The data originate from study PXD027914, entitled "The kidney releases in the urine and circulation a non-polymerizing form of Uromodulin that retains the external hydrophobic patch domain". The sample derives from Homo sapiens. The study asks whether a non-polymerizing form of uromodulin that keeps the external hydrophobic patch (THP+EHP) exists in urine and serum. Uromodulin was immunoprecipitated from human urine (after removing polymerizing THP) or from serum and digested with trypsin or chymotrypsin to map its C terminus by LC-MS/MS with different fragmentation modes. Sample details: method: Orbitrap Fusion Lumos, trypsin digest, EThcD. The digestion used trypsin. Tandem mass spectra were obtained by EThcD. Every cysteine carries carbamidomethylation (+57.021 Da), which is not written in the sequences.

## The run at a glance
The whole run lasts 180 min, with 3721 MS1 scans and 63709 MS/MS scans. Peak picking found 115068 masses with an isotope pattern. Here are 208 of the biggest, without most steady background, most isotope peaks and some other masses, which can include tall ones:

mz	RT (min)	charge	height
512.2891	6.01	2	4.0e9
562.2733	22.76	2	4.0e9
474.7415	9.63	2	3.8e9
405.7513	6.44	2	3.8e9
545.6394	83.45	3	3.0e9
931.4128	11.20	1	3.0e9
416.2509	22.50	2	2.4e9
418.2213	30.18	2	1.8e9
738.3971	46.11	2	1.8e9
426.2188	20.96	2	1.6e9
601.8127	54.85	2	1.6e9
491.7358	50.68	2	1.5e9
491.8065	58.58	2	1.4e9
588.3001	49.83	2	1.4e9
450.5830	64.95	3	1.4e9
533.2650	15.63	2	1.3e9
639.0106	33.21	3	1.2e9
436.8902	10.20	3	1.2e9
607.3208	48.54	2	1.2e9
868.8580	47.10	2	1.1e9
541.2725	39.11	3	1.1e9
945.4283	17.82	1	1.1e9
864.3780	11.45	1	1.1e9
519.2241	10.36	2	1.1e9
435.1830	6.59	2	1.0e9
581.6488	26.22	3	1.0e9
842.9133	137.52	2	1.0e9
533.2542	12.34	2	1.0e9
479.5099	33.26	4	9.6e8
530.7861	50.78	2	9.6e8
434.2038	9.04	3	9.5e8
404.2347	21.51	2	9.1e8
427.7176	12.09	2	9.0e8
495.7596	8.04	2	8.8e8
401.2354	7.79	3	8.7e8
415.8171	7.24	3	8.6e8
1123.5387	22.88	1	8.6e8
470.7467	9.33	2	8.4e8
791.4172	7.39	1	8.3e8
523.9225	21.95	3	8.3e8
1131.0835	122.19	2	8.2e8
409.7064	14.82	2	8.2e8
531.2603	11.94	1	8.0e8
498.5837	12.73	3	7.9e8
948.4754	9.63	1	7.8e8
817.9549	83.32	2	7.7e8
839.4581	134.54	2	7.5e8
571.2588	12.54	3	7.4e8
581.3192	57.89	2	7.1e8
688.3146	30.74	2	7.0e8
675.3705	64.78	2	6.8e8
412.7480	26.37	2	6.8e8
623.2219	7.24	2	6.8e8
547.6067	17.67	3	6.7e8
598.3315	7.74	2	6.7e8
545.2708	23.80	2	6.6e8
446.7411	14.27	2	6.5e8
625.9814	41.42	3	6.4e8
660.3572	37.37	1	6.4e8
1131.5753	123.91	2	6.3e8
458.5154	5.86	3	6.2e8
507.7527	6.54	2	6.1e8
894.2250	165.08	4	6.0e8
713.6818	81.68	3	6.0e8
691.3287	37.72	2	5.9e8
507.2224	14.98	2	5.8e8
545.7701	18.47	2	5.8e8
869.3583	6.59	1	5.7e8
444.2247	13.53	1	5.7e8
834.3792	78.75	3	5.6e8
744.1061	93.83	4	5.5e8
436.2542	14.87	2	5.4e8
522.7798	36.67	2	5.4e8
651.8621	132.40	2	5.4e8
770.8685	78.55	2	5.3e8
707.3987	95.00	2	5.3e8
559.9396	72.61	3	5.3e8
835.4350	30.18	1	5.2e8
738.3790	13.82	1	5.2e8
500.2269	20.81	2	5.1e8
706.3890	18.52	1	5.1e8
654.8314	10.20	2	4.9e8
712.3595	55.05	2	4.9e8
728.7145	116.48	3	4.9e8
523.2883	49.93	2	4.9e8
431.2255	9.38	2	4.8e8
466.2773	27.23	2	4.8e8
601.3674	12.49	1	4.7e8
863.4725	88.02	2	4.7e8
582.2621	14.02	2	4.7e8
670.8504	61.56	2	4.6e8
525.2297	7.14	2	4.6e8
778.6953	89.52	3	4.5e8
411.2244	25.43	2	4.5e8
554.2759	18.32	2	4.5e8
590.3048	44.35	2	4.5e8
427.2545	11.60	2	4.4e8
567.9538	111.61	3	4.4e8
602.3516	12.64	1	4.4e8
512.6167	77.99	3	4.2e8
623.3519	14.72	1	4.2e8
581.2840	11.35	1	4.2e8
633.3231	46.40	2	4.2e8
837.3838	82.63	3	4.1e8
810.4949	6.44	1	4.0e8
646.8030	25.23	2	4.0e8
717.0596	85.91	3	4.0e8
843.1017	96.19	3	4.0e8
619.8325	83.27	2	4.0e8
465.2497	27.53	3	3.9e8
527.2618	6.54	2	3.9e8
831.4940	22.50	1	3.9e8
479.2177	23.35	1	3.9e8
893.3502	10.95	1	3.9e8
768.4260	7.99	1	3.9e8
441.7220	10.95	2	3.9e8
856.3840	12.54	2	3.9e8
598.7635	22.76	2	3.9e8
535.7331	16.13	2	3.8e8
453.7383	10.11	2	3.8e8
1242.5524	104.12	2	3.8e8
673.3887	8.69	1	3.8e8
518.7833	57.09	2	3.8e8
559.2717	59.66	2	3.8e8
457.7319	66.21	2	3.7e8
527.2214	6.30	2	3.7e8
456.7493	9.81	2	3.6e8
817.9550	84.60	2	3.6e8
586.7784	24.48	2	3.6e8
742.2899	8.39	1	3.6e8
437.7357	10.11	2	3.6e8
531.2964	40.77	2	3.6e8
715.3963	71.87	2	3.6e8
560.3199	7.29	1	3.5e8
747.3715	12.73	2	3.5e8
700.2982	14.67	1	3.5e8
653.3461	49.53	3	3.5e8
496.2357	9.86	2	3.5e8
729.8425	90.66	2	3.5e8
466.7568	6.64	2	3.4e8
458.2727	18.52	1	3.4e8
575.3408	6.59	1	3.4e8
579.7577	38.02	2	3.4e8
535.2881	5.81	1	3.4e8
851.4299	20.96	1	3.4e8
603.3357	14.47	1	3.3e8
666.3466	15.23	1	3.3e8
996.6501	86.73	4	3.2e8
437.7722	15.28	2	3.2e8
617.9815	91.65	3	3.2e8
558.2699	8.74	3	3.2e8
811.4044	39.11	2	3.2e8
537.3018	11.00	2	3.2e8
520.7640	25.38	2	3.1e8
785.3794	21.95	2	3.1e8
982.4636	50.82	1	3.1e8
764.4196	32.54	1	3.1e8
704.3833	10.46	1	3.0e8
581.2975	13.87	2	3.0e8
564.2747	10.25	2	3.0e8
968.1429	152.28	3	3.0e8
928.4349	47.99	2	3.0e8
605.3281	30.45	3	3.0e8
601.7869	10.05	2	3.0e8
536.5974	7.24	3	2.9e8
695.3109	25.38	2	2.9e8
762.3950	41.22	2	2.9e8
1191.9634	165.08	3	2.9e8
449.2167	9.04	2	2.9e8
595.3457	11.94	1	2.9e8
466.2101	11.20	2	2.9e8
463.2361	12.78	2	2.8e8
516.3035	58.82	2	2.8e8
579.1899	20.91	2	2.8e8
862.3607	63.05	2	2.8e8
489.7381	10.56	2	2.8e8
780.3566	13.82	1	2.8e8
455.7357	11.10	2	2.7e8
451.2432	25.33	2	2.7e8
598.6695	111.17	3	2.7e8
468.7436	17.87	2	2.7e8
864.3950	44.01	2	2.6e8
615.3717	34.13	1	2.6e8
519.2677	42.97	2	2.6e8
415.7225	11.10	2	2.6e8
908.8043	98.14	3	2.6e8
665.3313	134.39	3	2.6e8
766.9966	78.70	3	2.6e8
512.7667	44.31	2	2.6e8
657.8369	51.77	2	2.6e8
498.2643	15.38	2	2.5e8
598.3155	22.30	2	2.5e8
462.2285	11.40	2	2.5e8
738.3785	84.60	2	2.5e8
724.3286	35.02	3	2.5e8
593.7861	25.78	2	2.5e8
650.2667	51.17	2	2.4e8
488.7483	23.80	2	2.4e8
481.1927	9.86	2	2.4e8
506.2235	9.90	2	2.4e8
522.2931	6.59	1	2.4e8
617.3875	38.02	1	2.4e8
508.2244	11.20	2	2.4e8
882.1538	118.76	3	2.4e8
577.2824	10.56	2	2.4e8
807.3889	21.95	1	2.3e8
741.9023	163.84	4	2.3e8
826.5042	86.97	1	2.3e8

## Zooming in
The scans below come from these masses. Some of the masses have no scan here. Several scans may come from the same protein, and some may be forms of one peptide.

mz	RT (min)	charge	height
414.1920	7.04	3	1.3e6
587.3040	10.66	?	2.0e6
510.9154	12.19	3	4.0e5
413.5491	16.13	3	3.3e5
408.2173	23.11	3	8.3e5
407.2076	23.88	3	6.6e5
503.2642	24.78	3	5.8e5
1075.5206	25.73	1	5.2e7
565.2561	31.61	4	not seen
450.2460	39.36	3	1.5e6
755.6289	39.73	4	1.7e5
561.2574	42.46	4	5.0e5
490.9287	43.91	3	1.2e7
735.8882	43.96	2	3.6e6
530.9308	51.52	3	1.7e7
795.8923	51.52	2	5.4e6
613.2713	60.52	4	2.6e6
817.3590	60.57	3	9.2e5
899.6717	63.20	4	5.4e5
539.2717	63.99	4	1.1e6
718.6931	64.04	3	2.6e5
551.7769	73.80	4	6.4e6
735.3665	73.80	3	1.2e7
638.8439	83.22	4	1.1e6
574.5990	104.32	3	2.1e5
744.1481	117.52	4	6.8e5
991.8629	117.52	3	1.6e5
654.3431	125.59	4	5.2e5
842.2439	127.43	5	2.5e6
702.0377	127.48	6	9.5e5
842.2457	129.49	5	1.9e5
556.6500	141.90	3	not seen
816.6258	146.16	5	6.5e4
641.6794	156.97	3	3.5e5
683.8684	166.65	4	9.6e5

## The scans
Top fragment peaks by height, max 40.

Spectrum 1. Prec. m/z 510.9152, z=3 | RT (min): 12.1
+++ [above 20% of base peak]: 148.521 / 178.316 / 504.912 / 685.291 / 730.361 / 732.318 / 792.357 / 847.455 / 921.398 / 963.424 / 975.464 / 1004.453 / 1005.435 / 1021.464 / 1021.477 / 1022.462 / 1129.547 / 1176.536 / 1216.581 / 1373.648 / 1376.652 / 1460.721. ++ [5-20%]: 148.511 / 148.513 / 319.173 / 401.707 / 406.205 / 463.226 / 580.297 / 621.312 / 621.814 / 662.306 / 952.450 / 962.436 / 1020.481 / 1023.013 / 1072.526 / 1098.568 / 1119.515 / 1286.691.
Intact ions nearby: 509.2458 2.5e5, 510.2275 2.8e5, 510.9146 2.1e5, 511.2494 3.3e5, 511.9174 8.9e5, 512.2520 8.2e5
Ions assigned: none
Ranked matches: no reliable match

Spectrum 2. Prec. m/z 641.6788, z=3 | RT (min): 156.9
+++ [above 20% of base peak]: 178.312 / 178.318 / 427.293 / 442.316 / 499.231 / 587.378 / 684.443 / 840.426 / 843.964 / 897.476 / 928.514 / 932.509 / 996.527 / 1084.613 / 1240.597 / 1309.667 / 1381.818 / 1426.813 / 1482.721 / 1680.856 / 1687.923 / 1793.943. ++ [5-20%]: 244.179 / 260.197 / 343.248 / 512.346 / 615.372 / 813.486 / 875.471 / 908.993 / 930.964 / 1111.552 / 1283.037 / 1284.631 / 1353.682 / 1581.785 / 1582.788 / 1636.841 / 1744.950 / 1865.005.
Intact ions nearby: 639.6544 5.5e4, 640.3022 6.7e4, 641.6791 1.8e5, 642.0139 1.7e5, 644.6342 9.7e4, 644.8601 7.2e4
Ions assigned: 260.197 is y2 +LK, 587.378 is y5 +EVV, 244.179 is z2 +LK, 343.248 is z3 +V, 442.316 is z4 +V, 684.443 is z6 +LE, 813.486 is z7 +E, 928.514 is z8 +D, 1084.613 is z9 +R, 843.964 is z14^2+, 499.231 is c4, 840.426 is c7 +DIL, 996.527 is c8 +R, 1111.552 is c9 +D, 1240.597 is c10 +E, 1353.682 is c11 +L, 1482.721 is c12 +E, 1581.785 is c13 +V, 1680.856 is c14 +V, 1793.943 is c15 +L, 897.476 is c15^2+, 1426.813 is z12+H, 1687.923 is z14+H, 1744.950 is z15+H, 1582.788 is c13 13C
Ranked matches:
1) YGNFDILRDELEVVLK	99%
Protein: Neprilysin (MME, P08473)

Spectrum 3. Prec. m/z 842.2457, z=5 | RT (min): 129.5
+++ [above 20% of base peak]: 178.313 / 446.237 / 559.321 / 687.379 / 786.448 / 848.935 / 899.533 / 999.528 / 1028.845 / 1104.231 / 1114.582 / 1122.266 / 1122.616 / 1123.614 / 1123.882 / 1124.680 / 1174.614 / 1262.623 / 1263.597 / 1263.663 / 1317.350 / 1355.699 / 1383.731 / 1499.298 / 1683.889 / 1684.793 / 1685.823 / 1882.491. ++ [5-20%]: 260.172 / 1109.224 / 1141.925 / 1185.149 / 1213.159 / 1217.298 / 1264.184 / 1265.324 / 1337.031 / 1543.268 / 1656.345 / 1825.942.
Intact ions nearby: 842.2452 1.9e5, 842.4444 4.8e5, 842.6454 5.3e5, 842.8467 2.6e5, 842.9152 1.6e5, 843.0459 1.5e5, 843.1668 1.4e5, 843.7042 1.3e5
Ions assigned: 848.935 is z16^2+, 1028.845 is z28^3+, 1174.614 is z32^3+, 1217.298 is z33^3+ +Q, 260.172 is c2 +KN, 446.237 is c4 +AD, 559.321 is c5 +L, 687.379 is c6 +Q, 786.448 is c7 +V, 899.533 is c8 +L, 1124.680 is c10 +KP, 1213.159 is c21^2+, 999.528 is c26^3+, 1265.324 is c34^3+
Ranked matches:
1) KNADLQVLKPEPELVYEDLRGSVTFHCALGPEVANVAK	90%
Protein: Polymeric immunoglobulin receptor (PIGR, P01833)

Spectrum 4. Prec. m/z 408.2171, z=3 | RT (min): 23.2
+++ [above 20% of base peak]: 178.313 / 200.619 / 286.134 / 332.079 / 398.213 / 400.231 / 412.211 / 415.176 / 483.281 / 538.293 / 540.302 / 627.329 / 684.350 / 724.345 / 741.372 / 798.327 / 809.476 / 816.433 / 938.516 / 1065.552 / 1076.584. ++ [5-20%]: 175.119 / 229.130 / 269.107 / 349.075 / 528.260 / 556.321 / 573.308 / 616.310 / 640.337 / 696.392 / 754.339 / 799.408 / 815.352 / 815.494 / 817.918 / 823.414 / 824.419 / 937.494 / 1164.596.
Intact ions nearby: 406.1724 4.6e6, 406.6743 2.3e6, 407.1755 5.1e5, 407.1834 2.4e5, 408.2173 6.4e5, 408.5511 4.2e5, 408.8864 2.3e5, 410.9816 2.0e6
Ions assigned: 175.119 is y1 +R, 400.231 is y3 +PQ, 200.619 is y3^2+, 556.321 is y5 +GV, 483.281 is z4, 540.302 is z5 +G, 696.392 is z7 +VG, 809.476 is z8 +L, 938.516 is z9 +E, 538.293 is z10^2+ +H, 269.107 is b2 +MH, 724.345 is b7, 823.414 is b8 +V, 412.211 is b8^2+, 286.134 is c2 +MH, 415.176 is c3 +E, 528.260 is c4 +L, 627.329 is c5 +V, 684.350 is c6 +G, 741.372 is c7 +G, 937.494 is c9 +VP, 1065.552 is c10 +Q, 1076.584 is z10+H
Ranked matches:
1) MHELVGGVPQR	99%
Protein: Protein FAM151A (FAM151A, Q8WW52)

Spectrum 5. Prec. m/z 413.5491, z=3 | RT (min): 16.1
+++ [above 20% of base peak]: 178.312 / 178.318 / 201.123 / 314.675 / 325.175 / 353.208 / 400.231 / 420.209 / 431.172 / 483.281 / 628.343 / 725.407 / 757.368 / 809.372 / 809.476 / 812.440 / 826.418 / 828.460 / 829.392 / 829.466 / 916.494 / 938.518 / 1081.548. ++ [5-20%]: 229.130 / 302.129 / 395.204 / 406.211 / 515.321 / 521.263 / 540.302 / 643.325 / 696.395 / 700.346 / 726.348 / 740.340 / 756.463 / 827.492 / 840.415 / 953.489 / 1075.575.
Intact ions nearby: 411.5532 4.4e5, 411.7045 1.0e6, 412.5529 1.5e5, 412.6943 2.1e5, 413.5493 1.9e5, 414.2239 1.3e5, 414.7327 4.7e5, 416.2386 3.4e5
Relative to scan 4, this peptide measures about 16.00 Da heavier. Shared peaks include that scan's y3, z4, z5, z7, z8 and z9. Moved by the same mass, divided by the ion's charge: scan 4's b7 to 740.340, b8^2+ to 420.209, c2 to 302.129, c3 to 431.172, c5 to 643.325.
Ions assigned: 400.231 is y3 +PQR, 483.281 is z4, 540.302 is z5 +G, 696.395 is z7 +VG, 809.476 is z8 +L, 938.518 is z9 +E, 1075.575 is z10 +H, 740.340 is b7, 420.209 is b8^2+ +V, 302.129 is c2 +M[Oxidation]H, 431.172 is c3 +E, 643.325 is c5 +LV, 700.346 is c6 +G, 757.368 is c7 +G, 953.489 is c9 +VP, 1081.548 is c10 +Q
Ranked matches:
1) M[Oxidation]HELVGGVPQR	99%
Protein: Protein FAM151A (FAM151A, Q8WW52)

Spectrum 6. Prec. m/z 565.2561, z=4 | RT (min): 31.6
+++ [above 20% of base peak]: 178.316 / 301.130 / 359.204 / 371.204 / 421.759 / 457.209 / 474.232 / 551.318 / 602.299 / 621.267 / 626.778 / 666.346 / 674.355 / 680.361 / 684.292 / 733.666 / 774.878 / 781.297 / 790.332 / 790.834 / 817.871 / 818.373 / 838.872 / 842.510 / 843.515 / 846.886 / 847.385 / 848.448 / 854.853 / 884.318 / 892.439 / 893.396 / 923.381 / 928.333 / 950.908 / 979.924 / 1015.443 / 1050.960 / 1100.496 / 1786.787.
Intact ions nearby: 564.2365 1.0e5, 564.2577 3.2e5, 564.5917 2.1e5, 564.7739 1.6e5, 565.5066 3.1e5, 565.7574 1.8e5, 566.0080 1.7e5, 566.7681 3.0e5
Ions assigned: 674.355 is y12^2+, 551.318 is z5, 680.361 is z6 +E, 892.439 is z8 +DP, 602.299 is z11^2+ +VPD, 666.346 is z12^2+ +K, 893.396 is z15^2+ +M[Oxidation]CM[Oxidation], 950.908 is z16^2+ +D, 457.209 is b4, 359.204 is c3 +VNQ, 474.232 is c4 +D, 621.267 is c5 +M[Oxidation], 781.297 is c6 +C, 928.333 is c7 +M[Oxidation], 626.778 is c10^2+ +KVP, 684.292 is c11^2+ +D, 790.332 is c13^2+ +DP, 854.853 is c14^2+ +E, 923.381 is c15^2+ +H, 979.924 is c16^2+ +L, 1015.443 is c17^2+ +A, 1050.960 is c18^2+ +A, 1786.787 is z15+H, 790.834 is c13^2+ 13C
Ranked matches:
1) VNQDM[Oxidation]CM[Oxidation]KVPDDPEHLAAR	99%
Protein: Lambda-crystallin homolog (CRYL1, Q9Y2S2)

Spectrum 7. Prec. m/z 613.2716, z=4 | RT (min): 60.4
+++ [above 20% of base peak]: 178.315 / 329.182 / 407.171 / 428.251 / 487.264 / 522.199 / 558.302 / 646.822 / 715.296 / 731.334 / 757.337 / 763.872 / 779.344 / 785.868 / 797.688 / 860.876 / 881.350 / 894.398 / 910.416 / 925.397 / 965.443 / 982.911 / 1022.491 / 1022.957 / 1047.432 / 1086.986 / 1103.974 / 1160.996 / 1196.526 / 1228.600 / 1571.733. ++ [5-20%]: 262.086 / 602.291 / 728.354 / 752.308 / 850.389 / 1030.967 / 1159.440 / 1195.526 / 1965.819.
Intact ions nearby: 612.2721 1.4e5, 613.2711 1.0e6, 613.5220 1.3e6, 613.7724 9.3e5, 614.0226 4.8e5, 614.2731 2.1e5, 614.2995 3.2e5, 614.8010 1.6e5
Ions assigned: 910.416 is y7, 1030.967 is y16^2+, 487.264 is z4, 602.291 is z5 +D, 731.334 is z6 +E, 894.398 is z7 +Y, 1022.491 is z8 +K, 646.822 is z10^2+ +RN, 728.354 is z11^2+ +Y, 785.868 is z12^2+ +D, 850.389 is z13^2+ +E, 965.443 is z15^2+ +MV, 1022.957 is z16^2+ +D, 1086.986 is z17^2+ +Q, 262.086 is b2 +NM[Oxidation], 407.171 is c3 +NM[Oxidation]Q, 522.199 is c4 +D, 752.308 is c6 +MV, 881.350 is c7 +E, 1159.440 is c9 +DY, 715.296 is c11^2+ +RN, 779.344 is c12^2+ +K, 860.876 is c13^2+ +Y, 925.397 is c14^2+ +E, 982.911 is c15^2+ +D, 1047.432 is c16^2+ +E, 1103.974 is c17^2+ +I, 1160.996 is c18^2+ +N, 1571.733 is z12+H
Ranked matches:
1) NM[Oxidation]QDMVEDYRNKYEDEINK	99%
Protein: Keratin, type II cytoskeletal 1 (KRT1, P04264) (or a close relative), a common contaminant

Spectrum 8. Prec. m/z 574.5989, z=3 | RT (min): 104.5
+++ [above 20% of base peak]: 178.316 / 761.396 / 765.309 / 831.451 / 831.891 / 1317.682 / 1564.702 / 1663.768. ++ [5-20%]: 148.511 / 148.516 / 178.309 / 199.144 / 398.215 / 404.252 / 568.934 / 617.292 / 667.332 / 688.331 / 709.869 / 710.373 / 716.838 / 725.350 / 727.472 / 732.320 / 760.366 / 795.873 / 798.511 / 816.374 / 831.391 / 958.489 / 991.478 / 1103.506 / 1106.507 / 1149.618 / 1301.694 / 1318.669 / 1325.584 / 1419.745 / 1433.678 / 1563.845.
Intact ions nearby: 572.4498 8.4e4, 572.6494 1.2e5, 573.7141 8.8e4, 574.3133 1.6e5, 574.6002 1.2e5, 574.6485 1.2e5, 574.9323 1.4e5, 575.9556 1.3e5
Ions assigned: 667.332 is y11^2+, 760.366 is y13^2+ +AD, 617.292 is z5, 732.320 is z6 +D, 958.489 is z8 +LL, 716.838 is z12^2+, 795.873 is z14^2+ +SA, 765.309 is c7, 991.478 is c9 +LL, 1106.507 is c10 +D, 1564.702 is c14, 398.215 is z3+H, 1433.678 is z12+H, 1325.584 is c12-H
Ranked matches:
1) DSADMVELLDGYTHR	99%
Protein: Kremen protein 1 (KREMEN1, Q96MU8)

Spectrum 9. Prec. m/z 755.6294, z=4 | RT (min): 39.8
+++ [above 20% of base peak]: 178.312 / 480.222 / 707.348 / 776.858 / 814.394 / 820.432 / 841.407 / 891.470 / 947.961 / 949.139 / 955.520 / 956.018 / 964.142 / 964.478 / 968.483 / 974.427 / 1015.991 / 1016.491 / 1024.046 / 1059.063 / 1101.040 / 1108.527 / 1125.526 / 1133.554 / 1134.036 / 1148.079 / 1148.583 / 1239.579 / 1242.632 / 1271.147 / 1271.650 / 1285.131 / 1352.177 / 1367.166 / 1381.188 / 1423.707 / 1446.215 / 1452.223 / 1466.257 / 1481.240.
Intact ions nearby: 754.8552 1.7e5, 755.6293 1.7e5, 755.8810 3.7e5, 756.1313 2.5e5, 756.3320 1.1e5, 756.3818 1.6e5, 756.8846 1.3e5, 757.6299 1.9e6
Ions assigned: 480.222 is z4, 707.348 is z7 +AVG, 820.432 is z8 +L, 891.470 is z17^2+, 955.520 is z18^2+ +K, 1024.046 is z19^2+ +H, 1285.131 is z24^2+, 949.139 is z26^3+ +IY, 814.394 is c8, 974.427 is c9 +C, 1239.579 is c11 +HK, 776.858 is c14^2+ +TPD, 1015.991 is c18^2+, 1101.040 is c20^2+ +AV, 1242.632 is c23^2+ +LAV, 1271.147 is c24^2+ +G, 1381.188 is c26^2+ +YG, 964.142 is c27^3+ +E, 956.018 is z18^2+ 13C, 964.478 is c27^3+ 13C, 1016.491 is c18^2+ 13C, 1271.650 is c24^2+ 13C
Ranked matches:
1) TGIYSSTSCHKTPDKVNHAVLAVGYGEK	99%
Protein: Pro-cathepsin H (CTSH, P09668)

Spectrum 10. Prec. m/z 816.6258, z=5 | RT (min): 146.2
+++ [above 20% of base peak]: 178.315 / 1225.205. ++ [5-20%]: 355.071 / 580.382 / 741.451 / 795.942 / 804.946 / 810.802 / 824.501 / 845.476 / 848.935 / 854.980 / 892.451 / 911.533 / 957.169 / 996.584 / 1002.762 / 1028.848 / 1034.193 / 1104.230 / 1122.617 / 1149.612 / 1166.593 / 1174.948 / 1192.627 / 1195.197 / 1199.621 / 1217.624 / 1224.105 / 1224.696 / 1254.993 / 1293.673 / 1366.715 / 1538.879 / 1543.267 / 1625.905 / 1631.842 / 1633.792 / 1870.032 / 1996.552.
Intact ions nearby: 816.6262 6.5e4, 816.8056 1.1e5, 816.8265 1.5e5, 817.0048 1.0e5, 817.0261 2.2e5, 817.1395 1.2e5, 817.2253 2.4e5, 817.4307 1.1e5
Against scan 3, this peptide measures about 128.10 Da lighter. Recurring here: that scan's z16^2+ and z28^3+. Moved by the same mass: that scan's c10 to 996.584 (c9 here).
Ions assigned: 1034.193 is y28^3+, 848.935 is z16^2+, 892.451 is z17^2+ +S, 1028.848 is z28^3+, 1254.993 is z34^3+, 996.584 is c9, 1192.627 is c21^2+, 1293.673 is c35^3+
Ranked matches:
1) NADLQVLKPEPELVYEDLRGSVTFHCALGPEVANVAK	60%
Protein: Polymeric immunoglobulin receptor (PIGR, P01833), if the peptide is right

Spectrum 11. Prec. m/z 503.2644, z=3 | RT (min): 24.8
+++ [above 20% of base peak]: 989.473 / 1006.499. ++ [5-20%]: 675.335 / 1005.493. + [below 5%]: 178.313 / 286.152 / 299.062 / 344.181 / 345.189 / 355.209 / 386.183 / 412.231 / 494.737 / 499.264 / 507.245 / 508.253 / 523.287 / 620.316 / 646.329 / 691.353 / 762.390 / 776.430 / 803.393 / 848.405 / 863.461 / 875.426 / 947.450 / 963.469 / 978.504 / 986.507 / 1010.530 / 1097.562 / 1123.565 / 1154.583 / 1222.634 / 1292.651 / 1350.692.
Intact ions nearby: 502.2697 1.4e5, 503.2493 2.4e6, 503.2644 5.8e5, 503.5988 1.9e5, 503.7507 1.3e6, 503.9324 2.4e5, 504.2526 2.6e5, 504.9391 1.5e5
Ions assigned: 523.287 is z5, 776.430 is z8 +VPG, 863.461 is z9 +S, 1010.530 is z10 +F, 1097.562 is z11 +S, 1154.583 is z12 +G, 355.209 is c3 +ISH, 412.231 is c4 +G, 499.264 is c5 +S, 646.329 is c6 +F, 986.507 is c10, 1123.565 is c11 +H, 1222.634 is c12 +V, 1350.692 is c14 +AG, 286.152 is y3-NH3, 1292.651 is z13+H
Ranked matches:
1) ISHGSFSVPGHVAGR	90%
Protein: Protein FAM151A (FAM151A, Q8WW52)

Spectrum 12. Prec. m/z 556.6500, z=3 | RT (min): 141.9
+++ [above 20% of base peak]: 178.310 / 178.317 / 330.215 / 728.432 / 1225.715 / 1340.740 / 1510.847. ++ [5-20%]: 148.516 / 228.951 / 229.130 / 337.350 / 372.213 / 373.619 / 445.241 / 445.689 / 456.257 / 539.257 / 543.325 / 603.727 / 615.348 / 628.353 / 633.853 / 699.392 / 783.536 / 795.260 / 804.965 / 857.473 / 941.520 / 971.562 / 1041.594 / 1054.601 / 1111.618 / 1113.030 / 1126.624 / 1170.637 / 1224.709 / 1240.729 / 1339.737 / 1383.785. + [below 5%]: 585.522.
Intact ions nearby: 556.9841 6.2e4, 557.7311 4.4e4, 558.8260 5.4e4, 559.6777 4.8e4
Ions assigned: 1240.729 is y11, 628.353 is z5, 699.392 is z6 +A, 941.520 is z8 +EL, 1054.601 is z9 +L, 1111.618 is z10 +G, 1224.709 is z11 +L, 1339.737 is z12 +D, 330.215 is c3 +IAQ, 445.241 is c4 +D, 615.348 is c6 +LG, 728.432 is c7 +L, 857.473 is c8 +E, 1041.594 is c10 +LA, 1170.637 is c11 +E, 1510.847 is c14 +LVQ, 1225.715 is z11+H, 1340.740 is z12+H
Ranked matches:
1) IAQDLGLELAELVQR	99%
Protein: Protocadherin alpha-10 (PCDHA10, Q9Y5I2) (or a close relative)

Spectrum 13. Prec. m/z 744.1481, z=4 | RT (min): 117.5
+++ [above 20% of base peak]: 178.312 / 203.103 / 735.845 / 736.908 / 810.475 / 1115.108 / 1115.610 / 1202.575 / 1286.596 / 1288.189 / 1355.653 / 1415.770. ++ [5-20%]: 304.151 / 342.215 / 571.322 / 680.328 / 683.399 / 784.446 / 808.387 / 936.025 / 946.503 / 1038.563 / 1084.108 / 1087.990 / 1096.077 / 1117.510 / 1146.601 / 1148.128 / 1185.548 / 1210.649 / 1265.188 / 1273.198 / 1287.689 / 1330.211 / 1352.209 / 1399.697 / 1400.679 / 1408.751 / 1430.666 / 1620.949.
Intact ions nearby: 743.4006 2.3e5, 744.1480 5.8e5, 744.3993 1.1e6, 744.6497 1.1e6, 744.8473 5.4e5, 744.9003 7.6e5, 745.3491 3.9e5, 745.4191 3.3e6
Ions assigned: 571.322 is y5, 1273.198 is y24^2+, 683.399 is z6, 784.446 is z7 +T, 810.475 is z15^2+, 1084.108 is z20^2+, 1148.128 is z22^2+ +AG, 1265.188 is z24^2+ +SF, 680.328 is c6, 808.387 is c8 +AG, 1355.653 is c13, 946.503 is c18^2+, 1038.563 is c20^2+ +AL, 1096.077 is c21^2+ +D, 1146.601 is c22^2+ +T, 1210.649 is c23^2+ +K, 1287.689 is c25^2+ +GP, 1352.209 is c26^2+ +E, 1408.751 is c27^2+ +I, 1620.949 is z15+H, 1288.189 is c25^2+ 13C
Ranked matches:
1) EAVESFAGSPLSYRPVAIALDTKGPEIR	90%
Protein: Pyruvate kinase PKLR (PKLR, P30613)

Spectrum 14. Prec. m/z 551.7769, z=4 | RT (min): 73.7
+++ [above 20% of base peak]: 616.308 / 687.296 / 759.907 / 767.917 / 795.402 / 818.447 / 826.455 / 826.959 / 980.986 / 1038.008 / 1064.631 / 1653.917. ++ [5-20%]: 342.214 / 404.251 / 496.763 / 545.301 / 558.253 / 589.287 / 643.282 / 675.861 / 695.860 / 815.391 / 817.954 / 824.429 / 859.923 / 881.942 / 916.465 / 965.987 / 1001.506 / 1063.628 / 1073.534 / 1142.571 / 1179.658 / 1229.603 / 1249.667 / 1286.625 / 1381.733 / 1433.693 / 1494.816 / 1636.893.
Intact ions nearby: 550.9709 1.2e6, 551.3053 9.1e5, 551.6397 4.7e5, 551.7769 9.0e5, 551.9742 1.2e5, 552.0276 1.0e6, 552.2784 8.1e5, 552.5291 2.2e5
Ions assigned: 496.763 is y8^2+, 767.917 is y13^2+, 616.308 is z5, 695.860 is z12^2+, 759.907 is z13^2+ +K, 824.429 is z14^2+ +E, 881.942 is z15^2+ +D, 965.987 is z17^2+ +AP, 1001.506 is z18^2+ +A, 558.253 is c6, 687.296 is c7 +E, 815.391 is c8 +K, 1142.571 is c11 +VLD, 1229.603 is c12 +S, 1286.625 is c13 +G, 1433.693 is c14 +F, 795.402 is c15^2+ +R, 859.923 is c16^2+ +E, 916.465 is c17^2+ +I, 980.986 is c18^2+ +E, 1038.008 is c19^2+ +N
Ranked matches:
1) ADAAPDEKVLDSGFREIENK	99%
Protein: Polymeric immunoglobulin receptor (PIGR, P01833)

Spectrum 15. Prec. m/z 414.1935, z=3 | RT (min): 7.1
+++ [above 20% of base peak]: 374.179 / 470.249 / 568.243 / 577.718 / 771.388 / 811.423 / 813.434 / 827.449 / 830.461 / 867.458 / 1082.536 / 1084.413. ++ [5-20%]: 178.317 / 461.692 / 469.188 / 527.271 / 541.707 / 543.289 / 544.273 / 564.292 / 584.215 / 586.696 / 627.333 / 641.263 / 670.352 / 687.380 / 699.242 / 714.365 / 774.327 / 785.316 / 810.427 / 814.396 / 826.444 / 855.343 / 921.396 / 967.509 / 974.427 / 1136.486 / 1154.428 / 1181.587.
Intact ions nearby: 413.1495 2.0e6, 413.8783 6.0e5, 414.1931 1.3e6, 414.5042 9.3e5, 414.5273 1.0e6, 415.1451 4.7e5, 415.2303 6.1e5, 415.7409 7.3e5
Ions assigned: 814.396 is c8, 974.427 is c9 +C
Ranked matches:
1) TGIYSSTSCHK	60%
Protein: Pro-cathepsin H (CTSH, P09668), if the peptide is right

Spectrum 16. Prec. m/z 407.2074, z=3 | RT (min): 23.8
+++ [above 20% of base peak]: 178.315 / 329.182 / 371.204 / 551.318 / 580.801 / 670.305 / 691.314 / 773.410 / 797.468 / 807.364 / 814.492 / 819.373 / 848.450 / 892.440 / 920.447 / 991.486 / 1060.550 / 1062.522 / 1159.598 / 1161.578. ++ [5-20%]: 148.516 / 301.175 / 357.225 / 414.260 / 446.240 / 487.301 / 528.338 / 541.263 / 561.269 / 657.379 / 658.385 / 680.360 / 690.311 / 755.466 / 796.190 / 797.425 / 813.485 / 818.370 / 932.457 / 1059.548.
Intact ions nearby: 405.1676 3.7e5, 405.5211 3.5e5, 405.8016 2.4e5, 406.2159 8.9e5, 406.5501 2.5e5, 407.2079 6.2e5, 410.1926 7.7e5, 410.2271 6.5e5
Against scan 6, the neutral mass is about 1038.39 Da lighter. Recurring here: that scan's z5, z6 and z8.
Ions assigned: 301.175 is z3 +AAR, 414.260 is z4 +L, 551.318 is z5 +H, 680.360 is z6 +E, 892.440 is z8 +DP, 329.182 is c3 +VPD, 541.263 is c5 +DP, 670.305 is c6 +E, 807.364 is c7 +H, 920.447 is c8 +L, 991.486 is c9 +A, 1062.522 is c10 +A
Ranked matches:
1) VPDDPEHLAAR	99%
Protein: Lambda-crystallin homolog (CRYL1, Q9Y2S2)

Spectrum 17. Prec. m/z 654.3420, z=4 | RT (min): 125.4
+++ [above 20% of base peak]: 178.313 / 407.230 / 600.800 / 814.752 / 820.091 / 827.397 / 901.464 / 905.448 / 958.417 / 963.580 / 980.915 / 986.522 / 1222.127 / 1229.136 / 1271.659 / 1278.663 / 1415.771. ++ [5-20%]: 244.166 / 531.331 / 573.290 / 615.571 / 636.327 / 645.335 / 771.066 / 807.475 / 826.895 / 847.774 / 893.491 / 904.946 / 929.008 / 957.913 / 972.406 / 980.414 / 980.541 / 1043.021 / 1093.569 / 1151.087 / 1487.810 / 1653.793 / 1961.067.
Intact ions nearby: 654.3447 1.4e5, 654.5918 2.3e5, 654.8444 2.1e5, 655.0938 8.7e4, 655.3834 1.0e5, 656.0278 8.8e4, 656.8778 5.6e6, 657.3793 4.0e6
Ions assigned: 573.290 is y9^2+, 771.066 is y19^3+, 820.091 is y20^3+ +F, 600.800 is z10^2+, 826.895 is z14^2+, 904.946 is z15^2+ +R, 1043.021 is z17^2+ +LY, 814.752 is z20^3+ +FPL, 847.774 is z21^3+ +V, 531.331 is c5, 807.475 is c7 +LY, 963.580 is c8 +R, 1415.771 is c12, 893.491 is c15^2+ +AIW, 929.008 is c16^2+ +A, 986.522 is c17^2+ +D, 1093.569 is c19^2+ +DV, 1151.087 is c20^2+ +D, 1229.136 is c21^2+ +R, 645.335 is z5+H, 1653.793 is z14+H, 827.397 is z14^2+ 13C, 905.448 is z15^2+ 13C
Ranked matches:
1) GVFPLLYREPPEAIWADDVDRR	99%
Protein: Pyruvate kinase PKLR (PKLR, P30613)

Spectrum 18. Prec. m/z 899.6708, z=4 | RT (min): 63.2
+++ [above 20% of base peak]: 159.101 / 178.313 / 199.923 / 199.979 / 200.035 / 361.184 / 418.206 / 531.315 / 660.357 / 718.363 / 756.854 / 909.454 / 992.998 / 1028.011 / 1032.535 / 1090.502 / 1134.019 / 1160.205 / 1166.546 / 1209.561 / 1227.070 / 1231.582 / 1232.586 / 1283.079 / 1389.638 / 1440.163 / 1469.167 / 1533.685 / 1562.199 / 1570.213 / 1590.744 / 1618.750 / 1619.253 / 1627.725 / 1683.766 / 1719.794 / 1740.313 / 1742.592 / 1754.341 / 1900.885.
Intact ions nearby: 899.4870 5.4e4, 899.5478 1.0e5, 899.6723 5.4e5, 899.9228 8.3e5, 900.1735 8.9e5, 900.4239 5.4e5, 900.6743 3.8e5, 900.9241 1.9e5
Ions assigned: 1570.213 is y31^2+, 159.101 is z1 +R, 718.363 is z8, 1231.582 is z13, 992.998 is z21^2+, 1209.561 is z25^2+, 1283.079 is z26^2+ +M[Oxidation], 1469.167 is z29^2+ +ESR, 1533.685 is z30^2+ +E, 1562.199 is z31^2+ +G, 1160.205 is z34^3+ +LLE, 531.315 is c5, 660.357 is c6 +E, 1032.535 is c9 +ESR, 1090.502 is c20^2+, 1134.019 is c21^2+ +S, 1227.070 is c23^2+ +VS, 1389.638 is c26^2+ +TSH, 1440.163 is c27^2+ +T, 1590.744 is c30^2+ +TIS, 1619.253 is c31^2+ +G, 1719.794 is c34^2+ +GGS, 361.184 is z4+H, 418.206 is z5+H, 1232.586 is z13+H
Ranked matches:
1) TLLEGEESRM[Oxidation]SGECAPNVSVSVSTSHTTISGGGSR	90%
Protein: Keratin, type II cytoskeletal 1 (KRT1, P04264) (or a close relative), a common contaminant

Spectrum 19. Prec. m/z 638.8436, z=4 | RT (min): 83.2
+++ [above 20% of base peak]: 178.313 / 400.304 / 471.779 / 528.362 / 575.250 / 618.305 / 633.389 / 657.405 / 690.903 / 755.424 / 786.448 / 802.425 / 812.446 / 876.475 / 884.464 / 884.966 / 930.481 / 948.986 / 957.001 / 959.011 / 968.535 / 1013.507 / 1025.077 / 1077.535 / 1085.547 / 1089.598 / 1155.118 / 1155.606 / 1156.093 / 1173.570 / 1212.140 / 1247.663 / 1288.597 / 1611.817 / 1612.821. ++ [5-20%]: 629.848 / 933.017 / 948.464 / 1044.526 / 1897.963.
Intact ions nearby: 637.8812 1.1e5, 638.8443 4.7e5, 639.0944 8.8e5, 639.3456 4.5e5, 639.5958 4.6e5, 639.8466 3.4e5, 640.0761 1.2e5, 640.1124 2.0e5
Ions assigned: 957.001 is y16^2+, 1085.547 is y18^2+ +QE, 618.305 is z5, 802.425 is z7 +LA, 930.481 is z8 +Q, 1044.526 is z9 +N, 1173.570 is z10 +E, 1288.597 is z11 +D, 1611.817 is z14 +LPI, 884.464 is z15^2+ +R, 948.986 is z16^2+ +E, 1013.507 is z17^2+ +E, 1077.535 is z18^2+ +Q, 400.304 is c3 +LIR, 528.362 is c4 +Q, 657.405 is c5 +E, 786.448 is c6 +E, 471.779 is c7^2+ +R, 633.389 is c10^2+ +LPI, 690.903 is c11^2+ +D, 755.424 is c12^2+ +E, 812.446 is c13^2+ +N, 876.475 is c14^2+ +Q, 933.017 is c15^2+ +L, 968.535 is c16^2+ +A, 1025.077 is c17^2+ +L, 1089.598 is c18^2+ +E, 1155.118 is c19^2+ +M, 1212.140 is c20^2+ +N, 1612.821 is z14+H, 1897.963 is z16+H, 884.966 is z15^2+ 13C
Ranked matches:
1) LIRQEERLPIDENQLALEMNK	99%
Protein: Neprilysin (MME, P08473)

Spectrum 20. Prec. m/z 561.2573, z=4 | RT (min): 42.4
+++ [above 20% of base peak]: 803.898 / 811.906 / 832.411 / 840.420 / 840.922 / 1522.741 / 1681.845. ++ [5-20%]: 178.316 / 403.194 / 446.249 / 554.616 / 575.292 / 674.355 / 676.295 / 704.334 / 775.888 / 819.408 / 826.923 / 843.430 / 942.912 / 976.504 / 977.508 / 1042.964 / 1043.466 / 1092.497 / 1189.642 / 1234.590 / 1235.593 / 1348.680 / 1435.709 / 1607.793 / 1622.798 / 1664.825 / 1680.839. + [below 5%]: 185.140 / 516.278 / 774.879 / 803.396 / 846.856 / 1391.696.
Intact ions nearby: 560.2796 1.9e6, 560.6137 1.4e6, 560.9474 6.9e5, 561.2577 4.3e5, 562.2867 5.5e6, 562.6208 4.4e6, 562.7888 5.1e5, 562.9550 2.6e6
Relative to scan 6, this peptide measures about 16.00 Da lighter. Recurring here: that scan's y12^2+. Shifted by that mass, divided by the ion's charge: that scan's c11^2+ to 676.295, c14^2+ to 846.856, c18^2+ to 1042.964, z16^2+ to 942.912.
Ions assigned: 674.355 is y12^2+, 942.912 is z16^2+, 676.295 is c11^2+, 846.856 is c14^2+ +DPE, 1042.964 is c18^2+, 1043.466 is c18^2+ 13C
Ranked matches:
1) VNQDM[Oxidation]CMKVPDDPEHLAAR	60%
2) VNQDMCM[Oxidation]KVPDDPEHLAAR	30%
Protein: Lambda-crystallin homolog (CRYL1, Q9Y2S2)

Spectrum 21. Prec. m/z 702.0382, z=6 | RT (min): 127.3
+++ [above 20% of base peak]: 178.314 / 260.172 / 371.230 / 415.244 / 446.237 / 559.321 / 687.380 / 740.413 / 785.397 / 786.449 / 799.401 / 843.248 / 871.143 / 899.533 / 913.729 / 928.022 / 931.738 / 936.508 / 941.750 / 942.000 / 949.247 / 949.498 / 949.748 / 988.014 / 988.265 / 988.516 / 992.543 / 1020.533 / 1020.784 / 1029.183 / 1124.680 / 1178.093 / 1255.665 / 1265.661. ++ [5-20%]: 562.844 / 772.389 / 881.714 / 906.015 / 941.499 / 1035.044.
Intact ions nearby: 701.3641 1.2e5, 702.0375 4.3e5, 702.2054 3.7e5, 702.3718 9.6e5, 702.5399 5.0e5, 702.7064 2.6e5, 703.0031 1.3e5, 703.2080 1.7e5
Same neutral mass as scan 3, at another charge, but 2 min earlier. The peaks in common include that scan's c2, c4, c5, c6, c7, c8 and c10.
Ions assigned: 415.244 is z4, 799.401 is z15^2+, 785.397 is z22^3+, 260.172 is c2 +KN, 446.237 is c4 +AD, 559.321 is c5 +L, 687.380 is c6 +Q, 786.449 is c7 +V, 899.533 is c8 +L, 1124.680 is c10 +KP, 562.844 is c10^2+, 740.413 is c13^2+ +EPE, 928.022 is c16^2+ +LVY, 992.543 is c17^2+ +E, 871.143 is c23^3+
Ranked matches:
1) KNADLQVLKPEPELVYEDLRGSVTFHCALGPEVANVAK	90%
Protein: Polymeric immunoglobulin receptor (PIGR, P01833)

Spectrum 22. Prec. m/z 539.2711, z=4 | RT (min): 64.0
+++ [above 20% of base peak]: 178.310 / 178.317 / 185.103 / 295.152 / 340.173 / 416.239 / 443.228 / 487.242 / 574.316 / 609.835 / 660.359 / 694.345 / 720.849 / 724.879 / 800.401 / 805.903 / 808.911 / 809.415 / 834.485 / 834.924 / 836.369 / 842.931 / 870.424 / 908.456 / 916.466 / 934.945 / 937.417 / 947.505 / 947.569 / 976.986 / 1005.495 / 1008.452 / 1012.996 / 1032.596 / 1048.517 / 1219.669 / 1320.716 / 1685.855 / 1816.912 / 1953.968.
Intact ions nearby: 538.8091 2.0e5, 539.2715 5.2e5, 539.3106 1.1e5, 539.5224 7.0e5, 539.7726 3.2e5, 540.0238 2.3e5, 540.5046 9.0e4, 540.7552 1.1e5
Ions assigned: 842.931 is y15^2+, 916.466 is y16^2+ +F, 416.239 is z3 +ERK, 574.316 is z10^2+, 609.835 is z11^2+ +A, 724.879 is z13^2+ +ET, 834.924 is z15^2+ +YG, 908.456 is z16^2+ +F, 976.986 is z17^2+ +H, 1005.495 is z18^2+ +G, 340.173 is c3 +QGH, 487.242 is c4 +F, 836.369 is c7 +YGE, 937.417 is c8 +T, 1008.452 is c9 +A, 720.849 is c13^2+, 805.903 is c15^2+ +AV, 870.424 is c16^2+ +E, 934.945 is c17^2+ +E, 1012.996 is c18^2+ +R, 1219.669 is z11+H, 1320.716 is z12+H, 1816.912 is z16+H, 1953.968 is z17+H, 295.152 is a3
Ranked matches:
1) QGHFYGETAAVYVAVEERK	99%
Protein: Polymeric immunoglobulin receptor (PIGR, P01833)

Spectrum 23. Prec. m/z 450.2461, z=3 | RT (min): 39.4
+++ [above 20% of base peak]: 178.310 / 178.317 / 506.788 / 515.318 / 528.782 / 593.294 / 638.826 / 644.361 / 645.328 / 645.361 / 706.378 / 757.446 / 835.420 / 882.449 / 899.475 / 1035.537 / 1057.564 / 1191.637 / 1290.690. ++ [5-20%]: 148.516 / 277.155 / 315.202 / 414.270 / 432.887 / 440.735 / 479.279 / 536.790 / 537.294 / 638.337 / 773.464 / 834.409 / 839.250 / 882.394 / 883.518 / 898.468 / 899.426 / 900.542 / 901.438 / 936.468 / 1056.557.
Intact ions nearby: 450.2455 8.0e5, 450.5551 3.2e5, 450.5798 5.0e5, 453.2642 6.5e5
Ions assigned: none
Ranked matches: unidentified

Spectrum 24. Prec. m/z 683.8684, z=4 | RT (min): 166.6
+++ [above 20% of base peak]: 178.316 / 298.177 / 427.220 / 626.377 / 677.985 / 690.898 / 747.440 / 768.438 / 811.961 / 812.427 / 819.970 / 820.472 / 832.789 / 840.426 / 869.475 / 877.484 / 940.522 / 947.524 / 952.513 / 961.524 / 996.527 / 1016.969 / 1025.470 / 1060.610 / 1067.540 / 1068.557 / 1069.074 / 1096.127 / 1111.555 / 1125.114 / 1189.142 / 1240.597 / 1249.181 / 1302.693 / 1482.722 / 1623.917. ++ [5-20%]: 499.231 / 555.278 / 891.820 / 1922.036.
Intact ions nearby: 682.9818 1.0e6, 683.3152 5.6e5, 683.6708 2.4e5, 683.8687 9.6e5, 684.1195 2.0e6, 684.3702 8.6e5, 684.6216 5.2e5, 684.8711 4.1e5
Against scan 2, this peptide measures about 809.43 Da heavier. The peaks in common include that scan's c4, c7, c8, c9, c10 and c12.
Ions assigned: 819.970 is y14^2+, 877.484 is y15^2+ +D, 812.427 is z7, 940.522 is z8 +K, 626.377 is z11^2+ +VVL, 690.898 is z12^2+ +E, 747.440 is z13^2+ +L, 811.961 is z14^2+ +E, 869.475 is z15^2+ +D, 947.524 is z16^2+ +R, 1060.610 is z18^2+ +IL, 832.789 is z21^3+ +NFD, 499.231 is c4, 840.426 is c7 +DIL, 996.527 is c8 +R, 1111.555 is c9 +D, 1240.597 is c10 +E, 1482.722 is c12 +LE, 1922.036 is c16, 961.524 is c16^2+, 1125.114 is c19^2+ +DVL, 1189.142 is c20^2+ +Q, 1623.917 is z14+H, 820.472 is y14^2+ 13C
Ranked matches:
1) YGNFDILRDELEVVLKDVLQEPK	99%
Protein: Neprilysin (MME, P08473)

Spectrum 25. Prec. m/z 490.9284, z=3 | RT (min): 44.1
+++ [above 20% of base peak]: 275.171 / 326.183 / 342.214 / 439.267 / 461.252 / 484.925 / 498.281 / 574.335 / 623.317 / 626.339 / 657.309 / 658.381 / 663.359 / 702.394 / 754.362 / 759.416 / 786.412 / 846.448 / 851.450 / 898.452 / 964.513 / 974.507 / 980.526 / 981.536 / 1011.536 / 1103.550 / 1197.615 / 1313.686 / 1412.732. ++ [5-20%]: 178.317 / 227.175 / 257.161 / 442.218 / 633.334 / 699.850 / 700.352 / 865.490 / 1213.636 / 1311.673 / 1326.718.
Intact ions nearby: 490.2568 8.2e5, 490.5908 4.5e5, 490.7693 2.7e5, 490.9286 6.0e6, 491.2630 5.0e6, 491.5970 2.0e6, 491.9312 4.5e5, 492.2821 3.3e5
Ions assigned: 1213.636 is y10, 1197.615 is z10, 663.359 is z11^2+ +K, 275.171 is c2 +EK, 1313.686 is c11, 257.161 is z2+H, 1326.718 is z11+H, 484.925 is p-H2O^3+
Ranked matches:
1) EKKFSVEVHDPR	90%
Protein: FERM domain-containing protein 4A (FRMD4A, Q9P2Q2)

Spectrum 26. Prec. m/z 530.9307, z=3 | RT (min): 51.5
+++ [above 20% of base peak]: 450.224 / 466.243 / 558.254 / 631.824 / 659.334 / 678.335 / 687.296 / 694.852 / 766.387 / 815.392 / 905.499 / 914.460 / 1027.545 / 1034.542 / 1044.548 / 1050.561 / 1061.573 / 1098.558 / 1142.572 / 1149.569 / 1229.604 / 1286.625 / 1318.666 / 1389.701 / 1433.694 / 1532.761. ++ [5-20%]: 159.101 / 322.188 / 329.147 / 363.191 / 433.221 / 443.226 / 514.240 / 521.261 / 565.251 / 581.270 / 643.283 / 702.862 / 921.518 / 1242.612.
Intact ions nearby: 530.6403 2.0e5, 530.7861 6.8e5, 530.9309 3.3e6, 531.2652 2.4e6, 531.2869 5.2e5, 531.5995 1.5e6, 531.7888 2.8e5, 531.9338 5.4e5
Against scan 14, the neutral mass is about 613.31 Da lighter. Shared peaks include that scan's c6, c7, c8, c11, c12, c13 and c14. Moved by the same mass, divided by the ion's charge: that scan's z17^2+ to 659.334 (z12^2+ here), z18^2+ to 694.852 (z13^2+ here).
Ions assigned: 322.188 is y2 +FR, 466.243 is y4 +SG, 581.270 is y5 +D, 921.518 is y8 +KVL, 1050.561 is y9 +E, 631.824 is y11^2+ +PD, 702.862 is y13^2+ +AA, 159.101 is z1 +R, 363.191 is z3 +GF, 450.224 is z4 +S, 565.251 is z5 +D, 678.335 is z6 +L, 905.499 is z8 +KV, 1034.542 is z9 +E, 1149.569 is z10 +D, 659.334 is z12^2+ +AP, 694.852 is z13^2+ +A, 329.147 is b4, 443.226 is c5, 558.254 is c6 +D, 687.296 is c7 +E, 815.392 is c8 +K, 914.460 is c9 +V, 1027.545 is c10 +L, 1142.572 is c11 +D, 1229.604 is c12 +S, 1286.625 is c13 +G, 1433.694 is c14 +F, 1318.666 is z12+H, 1389.701 is z13+H
Ranked matches:
1) ADAAPDEKVLDSGFR	99%
Protein: Polymeric immunoglobulin receptor (PIGR, P01833)

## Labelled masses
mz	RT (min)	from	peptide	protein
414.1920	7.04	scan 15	TGIYSSTSCHK (uncertain)	CTSH, if the peptide is right
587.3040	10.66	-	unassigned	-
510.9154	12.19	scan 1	unassigned	-
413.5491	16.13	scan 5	M[Oxidation]HELVGGVPQR	FAM151A
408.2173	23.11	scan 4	MHELVGGVPQR	FAM151A
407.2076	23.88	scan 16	VPDDPEHLAAR	CRYL1
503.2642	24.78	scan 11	ISHGSFSVPGHVAGR	FAM151A
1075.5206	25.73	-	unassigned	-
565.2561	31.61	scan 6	VNQDM[Oxidation]CM[Oxidation]KVPDDPEHLAAR	CRYL1
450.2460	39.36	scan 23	unassigned	-
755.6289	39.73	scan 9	TGIYSSTSCHKTPDKVNHAVLAVGYGEK	CTSH
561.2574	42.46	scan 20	VNQDM[Oxidation]CMKVPDDPEHLAAR (site uncertain)	CRYL1
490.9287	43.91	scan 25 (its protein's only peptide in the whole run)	EKKFSVEVHDPR	FRMD4A (rests on one peptide)
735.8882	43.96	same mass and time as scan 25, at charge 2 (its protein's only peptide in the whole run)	EKKFSVEVHDPR	FRMD4A (rests on one peptide)
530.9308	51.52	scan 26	ADAAPDEKVLDSGFR	PIGR
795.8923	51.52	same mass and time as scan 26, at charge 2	ADAAPDEKVLDSGFR	PIGR
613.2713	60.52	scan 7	NM[Oxidation]QDMVEDYRNKYEDEINK	KRT1 (or a close relative), a contaminant
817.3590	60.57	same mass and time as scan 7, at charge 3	NM[Oxidation]QDMVEDYRNKYEDEINK	KRT1 (or a close relative), a contaminant
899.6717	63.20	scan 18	TLLEGEESRM[Oxidation]SGECAPNVSVSVSTSHTTISGGGSR	KRT1 (or a close relative), a contaminant
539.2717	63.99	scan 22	QGHFYGETAAVYVAVEERK	PIGR
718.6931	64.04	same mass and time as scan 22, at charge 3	QGHFYGETAAVYVAVEERK	PIGR
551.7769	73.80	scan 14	ADAAPDEKVLDSGFREIENK	PIGR
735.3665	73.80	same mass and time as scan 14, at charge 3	ADAAPDEKVLDSGFREIENK	PIGR
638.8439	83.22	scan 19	LIRQEERLPIDENQLALEMNK	MME
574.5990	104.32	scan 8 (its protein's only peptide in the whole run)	DSADMVELLDGYTHR	KREMEN1 (rests on one peptide)
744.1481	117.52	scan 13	EAVESFAGSPLSYRPVAIALDTKGPEIR	PKLR
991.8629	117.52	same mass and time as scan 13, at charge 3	EAVESFAGSPLSYRPVAIALDTKGPEIR	PKLR
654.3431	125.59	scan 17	GVFPLLYREPPEAIWADDVDRR	PKLR
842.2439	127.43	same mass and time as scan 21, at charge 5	KNADLQVLKPEPELVYEDLRGSVTFHCALGPEVANVAK	PIGR
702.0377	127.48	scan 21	KNADLQVLKPEPELVYEDLRGSVTFHCALGPEVANVAK	PIGR
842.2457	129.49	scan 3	KNADLQVLKPEPELVYEDLRGSVTFHCALGPEVANVAK	PIGR
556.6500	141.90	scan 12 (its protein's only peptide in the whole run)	IAQDLGLELAELVQR	PCDHA10 (or a close relative) (rests on one peptide)
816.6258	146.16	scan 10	NADLQVLKPEPELVYEDLRGSVTFHCALGPEVANVAK (uncertain)	PIGR, if the peptide is right
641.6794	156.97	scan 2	YGNFDILRDELEVVLK	MME
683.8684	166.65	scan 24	YGNFDILRDELEVVLKDVLQEPK	MME

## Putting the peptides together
- Scans 2, 19 and 24: 3 peptides of Neprilysin (MME, P08473). These scans cover residues 104-126 and 255-275 of its 750 residues.
- Scans 3, 14, 21, 22 and 26: 4 peptides of Polymeric immunoglobulin receptor (PIGR, P01833). These scans cover residues 231-268, 548-566 and 578-597 of its 764 residues. Scan 10 may belong here too.
- Scans 4, 5 and 11: 2 peptides of Protein FAM151A (FAM151A, Q8WW52). These scans cover residues 231-241 and 447-461 of its 585 residues.
- Scans 6, 16 and 20: 2 peptides of Lambda-crystallin homolog (CRYL1, Q9Y2S2). These scans cover residues 280-298 of its 319 residues.
- Scans 7 and 18: 2 peptides of Keratin, type II cytoskeletal 1 (KRT1, P04264), a common contaminant. These scans cover residues 258-276 and 484-518 of its 644 residues.
- Scans 13 and 17: 2 peptides of Pyruvate kinase PKLR (PKLR, P30613). These scans cover residues 136-163 and 511-532 of its 574 residues.